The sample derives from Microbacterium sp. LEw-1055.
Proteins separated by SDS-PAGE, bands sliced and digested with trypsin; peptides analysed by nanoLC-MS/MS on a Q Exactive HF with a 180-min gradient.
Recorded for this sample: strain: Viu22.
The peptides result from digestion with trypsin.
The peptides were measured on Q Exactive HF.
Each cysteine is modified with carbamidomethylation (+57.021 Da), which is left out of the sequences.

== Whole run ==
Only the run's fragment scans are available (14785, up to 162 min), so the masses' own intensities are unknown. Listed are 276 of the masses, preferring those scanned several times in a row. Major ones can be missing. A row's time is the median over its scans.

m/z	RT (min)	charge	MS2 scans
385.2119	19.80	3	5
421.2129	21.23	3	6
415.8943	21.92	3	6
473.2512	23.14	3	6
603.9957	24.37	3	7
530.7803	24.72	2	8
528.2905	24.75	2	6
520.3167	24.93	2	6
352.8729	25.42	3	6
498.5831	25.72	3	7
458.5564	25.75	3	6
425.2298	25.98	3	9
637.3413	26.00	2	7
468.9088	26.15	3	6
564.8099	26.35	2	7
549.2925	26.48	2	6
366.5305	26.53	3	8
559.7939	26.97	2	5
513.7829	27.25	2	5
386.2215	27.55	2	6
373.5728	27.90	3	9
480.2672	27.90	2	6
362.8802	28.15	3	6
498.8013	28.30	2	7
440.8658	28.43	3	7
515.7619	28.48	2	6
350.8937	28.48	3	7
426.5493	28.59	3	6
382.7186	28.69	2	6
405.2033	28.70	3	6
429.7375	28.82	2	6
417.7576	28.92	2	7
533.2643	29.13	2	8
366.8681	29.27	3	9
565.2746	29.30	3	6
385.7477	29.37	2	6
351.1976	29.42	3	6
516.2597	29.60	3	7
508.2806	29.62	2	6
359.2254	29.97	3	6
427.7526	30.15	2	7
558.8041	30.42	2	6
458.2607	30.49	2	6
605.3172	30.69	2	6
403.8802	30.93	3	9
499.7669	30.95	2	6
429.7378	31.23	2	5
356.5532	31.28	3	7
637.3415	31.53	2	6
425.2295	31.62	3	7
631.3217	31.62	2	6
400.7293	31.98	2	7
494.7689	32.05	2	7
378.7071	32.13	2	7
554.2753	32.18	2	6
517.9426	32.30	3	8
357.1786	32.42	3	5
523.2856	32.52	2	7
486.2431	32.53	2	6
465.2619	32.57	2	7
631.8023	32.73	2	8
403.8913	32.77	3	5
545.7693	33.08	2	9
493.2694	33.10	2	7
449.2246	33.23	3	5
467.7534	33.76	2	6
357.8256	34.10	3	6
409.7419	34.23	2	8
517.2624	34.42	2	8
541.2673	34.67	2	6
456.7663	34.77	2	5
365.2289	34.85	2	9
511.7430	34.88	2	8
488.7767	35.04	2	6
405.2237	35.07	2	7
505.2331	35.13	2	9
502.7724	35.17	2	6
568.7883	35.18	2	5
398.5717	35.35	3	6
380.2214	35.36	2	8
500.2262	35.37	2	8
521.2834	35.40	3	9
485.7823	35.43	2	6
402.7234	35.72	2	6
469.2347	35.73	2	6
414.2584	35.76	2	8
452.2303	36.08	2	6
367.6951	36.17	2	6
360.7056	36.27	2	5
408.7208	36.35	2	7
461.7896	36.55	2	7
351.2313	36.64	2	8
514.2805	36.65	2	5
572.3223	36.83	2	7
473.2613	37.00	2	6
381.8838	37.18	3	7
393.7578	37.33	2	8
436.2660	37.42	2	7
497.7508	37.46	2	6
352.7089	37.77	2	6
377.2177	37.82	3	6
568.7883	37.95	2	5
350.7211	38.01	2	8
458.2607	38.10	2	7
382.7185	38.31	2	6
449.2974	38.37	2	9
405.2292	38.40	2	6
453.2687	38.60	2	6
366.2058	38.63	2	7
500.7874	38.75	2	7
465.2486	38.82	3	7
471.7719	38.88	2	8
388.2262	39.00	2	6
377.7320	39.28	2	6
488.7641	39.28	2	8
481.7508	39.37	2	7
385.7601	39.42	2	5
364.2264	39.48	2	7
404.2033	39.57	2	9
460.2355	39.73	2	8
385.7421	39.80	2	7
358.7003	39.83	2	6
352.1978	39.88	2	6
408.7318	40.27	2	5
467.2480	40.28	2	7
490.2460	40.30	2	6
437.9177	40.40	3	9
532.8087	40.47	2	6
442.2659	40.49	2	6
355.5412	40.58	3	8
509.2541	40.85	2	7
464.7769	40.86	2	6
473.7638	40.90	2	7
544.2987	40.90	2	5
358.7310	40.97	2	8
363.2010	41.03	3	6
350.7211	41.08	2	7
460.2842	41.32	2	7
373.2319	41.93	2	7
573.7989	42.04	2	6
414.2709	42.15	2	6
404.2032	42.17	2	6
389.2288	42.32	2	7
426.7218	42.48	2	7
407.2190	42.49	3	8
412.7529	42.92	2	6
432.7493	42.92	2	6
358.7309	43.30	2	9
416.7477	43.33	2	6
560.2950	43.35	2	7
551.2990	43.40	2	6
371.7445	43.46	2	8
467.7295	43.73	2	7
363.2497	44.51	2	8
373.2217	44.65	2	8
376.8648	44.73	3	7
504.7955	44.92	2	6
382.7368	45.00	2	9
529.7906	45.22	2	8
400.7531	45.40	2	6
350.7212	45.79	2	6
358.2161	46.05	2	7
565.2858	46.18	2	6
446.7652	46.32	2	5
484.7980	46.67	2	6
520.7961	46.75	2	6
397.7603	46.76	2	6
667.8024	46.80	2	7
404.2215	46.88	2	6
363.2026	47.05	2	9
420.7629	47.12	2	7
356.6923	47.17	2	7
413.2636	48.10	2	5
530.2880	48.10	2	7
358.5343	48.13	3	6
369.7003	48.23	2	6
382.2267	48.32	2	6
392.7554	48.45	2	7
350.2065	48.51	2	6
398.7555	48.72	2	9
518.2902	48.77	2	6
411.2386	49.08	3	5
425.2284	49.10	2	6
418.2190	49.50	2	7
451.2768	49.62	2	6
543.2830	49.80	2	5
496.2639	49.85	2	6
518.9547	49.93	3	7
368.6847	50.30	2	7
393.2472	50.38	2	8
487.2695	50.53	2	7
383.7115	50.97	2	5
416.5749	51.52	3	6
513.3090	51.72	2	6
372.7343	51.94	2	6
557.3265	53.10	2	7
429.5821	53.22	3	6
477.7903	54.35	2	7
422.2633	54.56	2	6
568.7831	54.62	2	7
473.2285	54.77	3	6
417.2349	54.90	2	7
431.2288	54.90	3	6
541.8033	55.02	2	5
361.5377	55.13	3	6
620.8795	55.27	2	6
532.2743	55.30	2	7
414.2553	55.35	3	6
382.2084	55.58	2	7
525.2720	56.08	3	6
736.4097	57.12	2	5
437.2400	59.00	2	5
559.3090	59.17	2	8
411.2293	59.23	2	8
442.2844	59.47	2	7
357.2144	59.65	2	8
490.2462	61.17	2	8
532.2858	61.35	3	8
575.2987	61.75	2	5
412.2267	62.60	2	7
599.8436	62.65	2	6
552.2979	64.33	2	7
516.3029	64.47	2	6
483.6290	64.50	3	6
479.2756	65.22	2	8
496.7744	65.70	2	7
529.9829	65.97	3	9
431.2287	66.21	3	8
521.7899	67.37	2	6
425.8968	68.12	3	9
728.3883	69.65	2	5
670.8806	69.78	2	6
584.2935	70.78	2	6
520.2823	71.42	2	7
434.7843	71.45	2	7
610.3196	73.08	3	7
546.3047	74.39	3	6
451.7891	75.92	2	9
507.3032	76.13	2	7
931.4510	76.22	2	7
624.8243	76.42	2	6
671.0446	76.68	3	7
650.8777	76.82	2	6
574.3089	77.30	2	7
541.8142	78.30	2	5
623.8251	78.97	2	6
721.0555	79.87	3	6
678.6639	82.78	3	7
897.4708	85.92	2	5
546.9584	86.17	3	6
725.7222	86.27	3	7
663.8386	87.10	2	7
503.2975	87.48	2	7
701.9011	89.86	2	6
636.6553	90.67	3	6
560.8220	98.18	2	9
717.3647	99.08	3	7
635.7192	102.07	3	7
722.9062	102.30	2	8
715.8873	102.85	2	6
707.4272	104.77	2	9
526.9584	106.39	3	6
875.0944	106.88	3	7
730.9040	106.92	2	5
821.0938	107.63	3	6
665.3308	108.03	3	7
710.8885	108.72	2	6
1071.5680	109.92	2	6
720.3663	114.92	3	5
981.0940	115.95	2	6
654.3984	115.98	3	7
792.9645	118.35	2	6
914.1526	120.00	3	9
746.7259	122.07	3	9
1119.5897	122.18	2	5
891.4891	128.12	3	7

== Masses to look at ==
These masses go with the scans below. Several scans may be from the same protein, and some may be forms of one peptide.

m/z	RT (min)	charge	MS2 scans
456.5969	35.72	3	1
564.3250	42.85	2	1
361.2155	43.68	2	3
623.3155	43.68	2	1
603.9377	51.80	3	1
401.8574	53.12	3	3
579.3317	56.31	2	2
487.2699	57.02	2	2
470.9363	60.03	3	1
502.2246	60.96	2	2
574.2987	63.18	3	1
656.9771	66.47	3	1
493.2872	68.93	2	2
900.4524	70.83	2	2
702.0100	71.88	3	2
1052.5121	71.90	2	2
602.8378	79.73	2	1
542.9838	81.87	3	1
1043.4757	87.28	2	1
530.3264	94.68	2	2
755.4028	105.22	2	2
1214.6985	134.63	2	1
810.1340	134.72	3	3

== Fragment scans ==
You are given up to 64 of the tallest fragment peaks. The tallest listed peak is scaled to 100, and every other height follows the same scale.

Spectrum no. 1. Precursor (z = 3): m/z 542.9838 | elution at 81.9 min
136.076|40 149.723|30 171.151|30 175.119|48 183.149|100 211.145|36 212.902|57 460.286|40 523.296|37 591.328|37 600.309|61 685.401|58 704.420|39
Peak identities: 175.119 -> y1+, 460.286 -> y4+, 591.328 -> y5+, 600.309 -> b6+, 704.420 -> y6+
Possible identities:
1. VRAESGIPIIMLTAR 0.90

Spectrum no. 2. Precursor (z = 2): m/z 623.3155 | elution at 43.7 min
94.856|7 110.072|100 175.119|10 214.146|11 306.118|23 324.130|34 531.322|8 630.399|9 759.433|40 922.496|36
Peak identities: 110.072 -> Imm-H, 175.119 -> y1+, 306.118 -> b3-H2O+, 324.130 -> b3+, 531.322 -> y5+, 630.399 -> y6+, 759.433 -> y7+, 922.496 -> y8+
Possible identities:
1. ADHYEVLGVSR 0.99

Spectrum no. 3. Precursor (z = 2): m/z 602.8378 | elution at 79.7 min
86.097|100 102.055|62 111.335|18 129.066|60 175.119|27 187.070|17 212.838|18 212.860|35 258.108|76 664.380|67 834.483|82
Peak identities: 86.097 -> Imm-L/I, 102.055 -> Imm-E, 129.066 -> b2+, 175.119 -> y1+, 187.070 -> internal GE, 258.108 -> b3+, 664.380 -> y6+, 834.483 -> y8+
Possible identities:
1. AGELGLGGLYVR 0.90

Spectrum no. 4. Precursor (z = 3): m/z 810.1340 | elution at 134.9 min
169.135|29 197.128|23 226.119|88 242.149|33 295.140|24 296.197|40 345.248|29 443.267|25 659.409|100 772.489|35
Peak identities: 169.135 -> internal PV-CO, 197.128 -> internal PV, 226.119 -> internal PQ, 242.149 -> b3+, 296.197 -> internal PVV, 345.248 -> y3+, 443.267 -> internal PVVF, 659.409 -> y7+, 772.489 -> y8+
Possible identities:
1. GALFDTPVVFLPQSAILGTGVVVK 0.60

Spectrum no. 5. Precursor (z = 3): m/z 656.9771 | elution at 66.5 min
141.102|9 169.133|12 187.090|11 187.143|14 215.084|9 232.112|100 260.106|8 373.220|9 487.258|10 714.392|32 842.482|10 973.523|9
Peak identities: 232.112 -> a2+, 260.106 -> b2+, 487.258 -> y5+, 714.392 -> y8+, 842.482 -> y9+, 973.523 -> y10+
Possible identities:
1. CVTLDYDEMKGVASGAPR 0.90

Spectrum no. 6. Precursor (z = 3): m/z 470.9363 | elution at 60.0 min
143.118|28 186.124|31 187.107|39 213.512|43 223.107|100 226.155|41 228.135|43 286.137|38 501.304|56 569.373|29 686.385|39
Peak identities: 228.135 -> b2+, 286.137 -> internal VAD, 501.304 -> y4+, 686.385 -> y6+
Possible identities:
1. LNVADVLANPKEK 0.90

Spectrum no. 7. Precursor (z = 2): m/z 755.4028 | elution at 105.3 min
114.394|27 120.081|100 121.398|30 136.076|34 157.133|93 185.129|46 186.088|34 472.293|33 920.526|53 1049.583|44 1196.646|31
Peak identities: 120.081 -> Imm-F, 157.133 -> a2+, 185.129 -> b2+, 472.293 -> y4+, 920.526 -> y8+, 1049.583 -> y9+, 1196.646 -> y10+
Possible identities:
1. LAEFETFSLPSLR 0.90

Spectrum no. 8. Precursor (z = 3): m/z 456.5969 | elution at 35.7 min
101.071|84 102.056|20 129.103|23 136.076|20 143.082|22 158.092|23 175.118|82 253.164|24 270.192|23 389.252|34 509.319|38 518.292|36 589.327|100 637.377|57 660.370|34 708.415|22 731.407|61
Peak identities: 101.071 -> Imm-Q, 102.056 -> Imm-E, 143.082 -> internal AA, 158.092 -> y1-NH3+, 175.118 -> y1+, 253.164 -> b2-NH3+, 270.192 -> b2+, 389.252 -> y3+, 509.319 -> b5+, 518.292 -> y4+, 589.327 -> y5+, 637.377 -> b6+, 660.370 -> y6+, 708.415 -> b7+, 731.407 -> y7+
Possible identities:
1. LRPAAQAAAETLR 0.99

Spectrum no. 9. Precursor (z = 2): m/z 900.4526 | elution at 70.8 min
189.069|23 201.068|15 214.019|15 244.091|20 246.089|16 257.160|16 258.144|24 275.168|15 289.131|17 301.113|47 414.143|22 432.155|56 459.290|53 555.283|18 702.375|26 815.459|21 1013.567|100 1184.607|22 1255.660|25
Peak identities: 189.069 -> b2+, 244.091 -> internal QD, 246.089 -> b3+, 257.160 -> y2-H2O+, 258.144 -> y2-NH3+, 275.168 -> y2+, 301.113 -> internal GGAD, 414.143 -> b5-H2O+, 432.155 -> b5+, 459.290 -> y4+, 702.375 -> y6+, 815.459 -> y7+, 1013.567 -> y9+, 1184.607 -> y11+, 1255.660 -> y12+
Possible identities:
1. MGGADLAGNPTLQDAIQK 0.99

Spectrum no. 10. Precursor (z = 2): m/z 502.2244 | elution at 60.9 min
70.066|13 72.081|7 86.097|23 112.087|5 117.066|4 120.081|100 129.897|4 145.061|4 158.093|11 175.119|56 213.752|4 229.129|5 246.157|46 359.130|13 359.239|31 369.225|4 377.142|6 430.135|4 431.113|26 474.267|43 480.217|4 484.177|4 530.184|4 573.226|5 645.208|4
Peak identities: nothing assigned
Possible identities: not identified

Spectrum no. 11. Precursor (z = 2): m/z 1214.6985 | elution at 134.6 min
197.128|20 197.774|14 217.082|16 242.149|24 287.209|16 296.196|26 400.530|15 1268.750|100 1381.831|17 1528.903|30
Peak identities: 197.128 -> internal PV, 217.082 -> internal DT, 242.149 -> b3+, 296.196 -> internal PVV, 1268.750 -> y13+, 1381.831 -> y14+, 1528.903 -> y15+
Possible identities:
1. GALFDTPVVFLPQSAILGTGVVVK 0.60

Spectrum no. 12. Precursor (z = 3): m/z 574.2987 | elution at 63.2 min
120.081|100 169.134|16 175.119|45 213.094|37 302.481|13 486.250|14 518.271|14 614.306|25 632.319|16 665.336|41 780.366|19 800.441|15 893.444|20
Peak identities: 120.081 -> Imm-F, 175.119 -> y1+, 486.250 -> b4-H2O+, 518.271 -> y4+, 614.306 -> b5-H2O+, 632.319 -> b5+, 665.336 -> y5+, 780.366 -> y6+, 893.444 -> y7+
Possible identities:
1. EAFRQPVIDFQNTR 0.90

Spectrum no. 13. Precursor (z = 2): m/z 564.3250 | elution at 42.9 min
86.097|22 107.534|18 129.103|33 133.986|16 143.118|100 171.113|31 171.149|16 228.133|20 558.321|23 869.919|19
Peak identities: 129.103 -> y1-H2O+, 143.118 -> a2+, 171.113 -> b2+, 228.133 -> b3+, 558.321 -> y6+
Possible identities:
1. AVGVGSVPGTGVK 0.90

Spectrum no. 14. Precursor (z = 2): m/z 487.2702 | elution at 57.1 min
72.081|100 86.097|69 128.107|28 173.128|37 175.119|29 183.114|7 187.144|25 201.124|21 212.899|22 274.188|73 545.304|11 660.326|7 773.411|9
Peak identities: 72.081 -> Imm-V, 86.097 -> Imm-L/I, 173.128 -> a2+, 175.119 -> y1+, 183.114 -> b2-H2O+, 201.124 -> b2+, 274.188 -> y2+, 545.304 -> y5+, 660.326 -> y6+, 773.411 -> y7+
Possible identities:
1. VTLDGVDVR 0.99

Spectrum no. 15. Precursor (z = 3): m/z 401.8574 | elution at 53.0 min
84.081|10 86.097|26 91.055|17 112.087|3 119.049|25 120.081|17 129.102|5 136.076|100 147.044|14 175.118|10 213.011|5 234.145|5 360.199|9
Peak identities: 86.097 -> Imm-L/I, 112.087 -> Imm-R-NH3, 120.081 -> Imm-F, 175.118 -> y1+, 360.199 -> y4+
Possible identities:
1. M[Oxidation]SFPHLDAGGR 0.60

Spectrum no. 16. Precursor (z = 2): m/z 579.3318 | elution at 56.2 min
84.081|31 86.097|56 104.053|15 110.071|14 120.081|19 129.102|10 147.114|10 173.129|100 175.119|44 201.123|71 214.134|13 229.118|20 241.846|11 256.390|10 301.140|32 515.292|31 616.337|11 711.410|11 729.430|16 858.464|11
Peak identities: 86.097 -> Imm-L/I, 173.129 -> a2+, 175.119 -> y1+, 201.123 -> b2+, 229.118 -> internal VE, 515.292 -> y5+, 616.337 -> y6+, 711.410 -> y7-H2O+, 729.430 -> y7+, 858.464 -> y8+
Possible identities:
1. SIVELTPAATR 0.99

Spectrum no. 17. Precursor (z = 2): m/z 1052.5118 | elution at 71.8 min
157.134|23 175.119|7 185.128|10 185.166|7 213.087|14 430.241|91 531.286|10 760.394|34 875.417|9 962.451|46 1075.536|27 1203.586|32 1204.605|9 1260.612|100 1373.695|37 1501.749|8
Peak identities: 157.134 -> a2+, 175.119 -> y1+, 185.128 -> b2+, 430.241 -> y4+, 531.286 -> y5+, 760.394 -> y8+, 875.417 -> y9+, 962.451 -> y10+, 1075.536 -> y11+, 1203.586 -> y13+, 1260.612 -> y14+, 1373.695 -> y15+, 1501.749 -> y16+
Possible identities:
1. ALDDSTQLGGALSDASATPASR 0.99

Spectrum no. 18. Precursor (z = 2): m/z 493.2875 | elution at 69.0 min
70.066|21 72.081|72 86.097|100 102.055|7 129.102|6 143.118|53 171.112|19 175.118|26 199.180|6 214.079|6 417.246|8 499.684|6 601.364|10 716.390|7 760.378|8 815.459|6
Peak identities: 72.081 -> Imm-V, 86.097 -> Imm-L/I, 102.055 -> Imm-E, 143.118 -> a2+, 171.112 -> b2+, 175.118 -> y1+, 417.246 -> y3+, 601.364 -> y5+, 716.390 -> y6+, 815.459 -> y7+
Possible identities:
1. AVVDALLER 0.99

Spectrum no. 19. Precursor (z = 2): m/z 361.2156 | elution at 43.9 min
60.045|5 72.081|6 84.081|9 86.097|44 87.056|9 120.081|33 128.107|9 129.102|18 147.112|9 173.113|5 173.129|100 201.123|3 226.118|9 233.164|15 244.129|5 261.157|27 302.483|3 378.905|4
Peak identities: nothing assigned
Possible identities: no confident match

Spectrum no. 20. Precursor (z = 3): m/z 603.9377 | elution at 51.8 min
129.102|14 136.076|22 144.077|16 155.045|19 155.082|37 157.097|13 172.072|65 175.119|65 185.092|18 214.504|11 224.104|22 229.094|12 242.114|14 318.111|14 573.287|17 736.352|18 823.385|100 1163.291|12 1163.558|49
Peak identities: 136.076 -> Imm-Y, 144.077 -> a2+, 155.045 -> b2-NH3+, 155.082 -> internal PG, 172.072 -> b2+, 175.119 -> y1+, 224.104 -> internal PGS-H2O, 229.094 -> b3+, 242.114 -> internal PGS, 318.111 -> internal MAD, 573.287 -> y4+, 736.352 -> y5+, 823.385 -> y6+, 1163.558 -> y10+
Possible identities:
1. NGGTMADPGSVSYNFHR 0.90

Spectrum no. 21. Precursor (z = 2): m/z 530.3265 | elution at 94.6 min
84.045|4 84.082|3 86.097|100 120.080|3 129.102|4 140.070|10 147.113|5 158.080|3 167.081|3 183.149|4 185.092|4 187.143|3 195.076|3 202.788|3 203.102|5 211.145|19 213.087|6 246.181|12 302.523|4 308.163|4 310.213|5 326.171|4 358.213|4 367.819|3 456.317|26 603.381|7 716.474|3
Peak identities: 84.045 -> Imm-E-H2O, 84.082 -> Imm-K-NH3, 86.097 -> Imm-L/I, 120.080 -> Imm-F, 129.102 -> y1-H2O+, 147.113 -> y1+, 183.149 -> internal PL-CO, 203.102 -> a2+, 211.145 -> internal PL, 213.087 -> b2-H2O+, 246.181 -> y2+, 310.213 -> internal PLV, 326.171 -> b3-H2O+, 358.213 -> internal LFP, 456.317 -> y4+, 603.381 -> y5+, 716.474 -> y6+
Possible identities:
1. ETILFPLVK 0.99

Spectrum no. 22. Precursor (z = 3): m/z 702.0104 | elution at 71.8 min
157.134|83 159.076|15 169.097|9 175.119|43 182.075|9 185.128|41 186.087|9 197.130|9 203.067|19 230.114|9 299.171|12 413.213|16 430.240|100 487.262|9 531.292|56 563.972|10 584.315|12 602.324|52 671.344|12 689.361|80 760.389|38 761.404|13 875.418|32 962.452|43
The same neutral mass as scan 17, at another charge and at about the same time. Shared peaks include scan 17's b2+, y1+, y4+, y5+, y8+, y9+ and y10+.
Peak identities: 157.134 -> a2+, 159.076 -> internal AS, 169.097 -> internal PA, 175.119 -> y1+, 185.128 -> b2+, 186.087 -> internal GGA, 203.067 -> internal DS, 230.114 -> internal TQ, 299.171 -> internal QLG, 413.213 -> y4-NH3+, 430.240 -> y4+, 531.292 -> y5+, 584.315 -> y6-H2O+, 602.324 -> y6+, 671.344 -> y7-H2O+, 689.361 -> y7+, 760.389 -> y8+, 875.418 -> y9+, 962.452 -> y10+
Possible identities:
1. ALDDSTQLGGALSDASATPASR 0.90

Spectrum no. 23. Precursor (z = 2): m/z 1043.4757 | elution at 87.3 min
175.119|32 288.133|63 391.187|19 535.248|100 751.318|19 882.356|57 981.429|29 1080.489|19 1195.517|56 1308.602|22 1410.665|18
Peak identities: 175.119 -> y1+, 288.133 -> b3-H2O+, 391.187 -> y3+, 535.248 -> y5+, 751.318 -> y7+, 882.356 -> y8+, 981.429 -> y9+, 1080.489 -> y10+, 1195.517 -> y11+, 1308.602 -> y12+
Possible identities:
1. GTFADANTIDVVMTDGSSER 0.90

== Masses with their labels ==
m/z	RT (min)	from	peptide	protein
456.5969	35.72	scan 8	LRPAAQAAAETLR	-
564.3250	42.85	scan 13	AVGVGSVPGTGVK	-
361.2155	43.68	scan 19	unlabelled	-
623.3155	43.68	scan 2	ADHYEVLGVSR	dnaJ
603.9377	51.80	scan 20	NGGTMADPGSVSYNFHR	-
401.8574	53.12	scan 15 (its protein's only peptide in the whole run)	M[Oxidation]SFPHLDAGGR (uncertain)	moaC, if the peptide is right (rests on one peptide)
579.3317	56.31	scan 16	SIVELTPAATR	-
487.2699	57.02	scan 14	VTLDGVDVR	ABC transporter ATP-binding protein/permease (A0ACD4B985)
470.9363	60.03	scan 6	LNVADVLANPKEK	-
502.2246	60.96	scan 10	unlabelled	-
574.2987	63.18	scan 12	EAFRQPVIDFQNTR	-
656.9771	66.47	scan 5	CVTLDYDEMKGVASGAPR	-
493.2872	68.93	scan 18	AVVDALLER	-
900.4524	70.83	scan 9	MGGADLAGNPTLQDAIQK	-
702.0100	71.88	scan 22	ALDDSTQLGGALSDASATPASR	-
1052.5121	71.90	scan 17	ALDDSTQLGGALSDASATPASR	-
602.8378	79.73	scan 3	AGELGLGGLYVR	-
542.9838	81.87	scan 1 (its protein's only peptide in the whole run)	VRAESGIPIIMLTAR	DNA-binding response regulator MtrA (A0A147EX11) (rests on one peptide)
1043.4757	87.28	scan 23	GTFADANTIDVVMTDGSSER	-
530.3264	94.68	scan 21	ETILFPLVK	lysS
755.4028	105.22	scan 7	LAEFETFSLPSLR	-
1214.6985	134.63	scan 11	GALFDTPVVFLPQSAILGTGVVVK (uncertain)	-
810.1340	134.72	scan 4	GALFDTPVVFLPQSAILGTGVVVK (uncertain)	-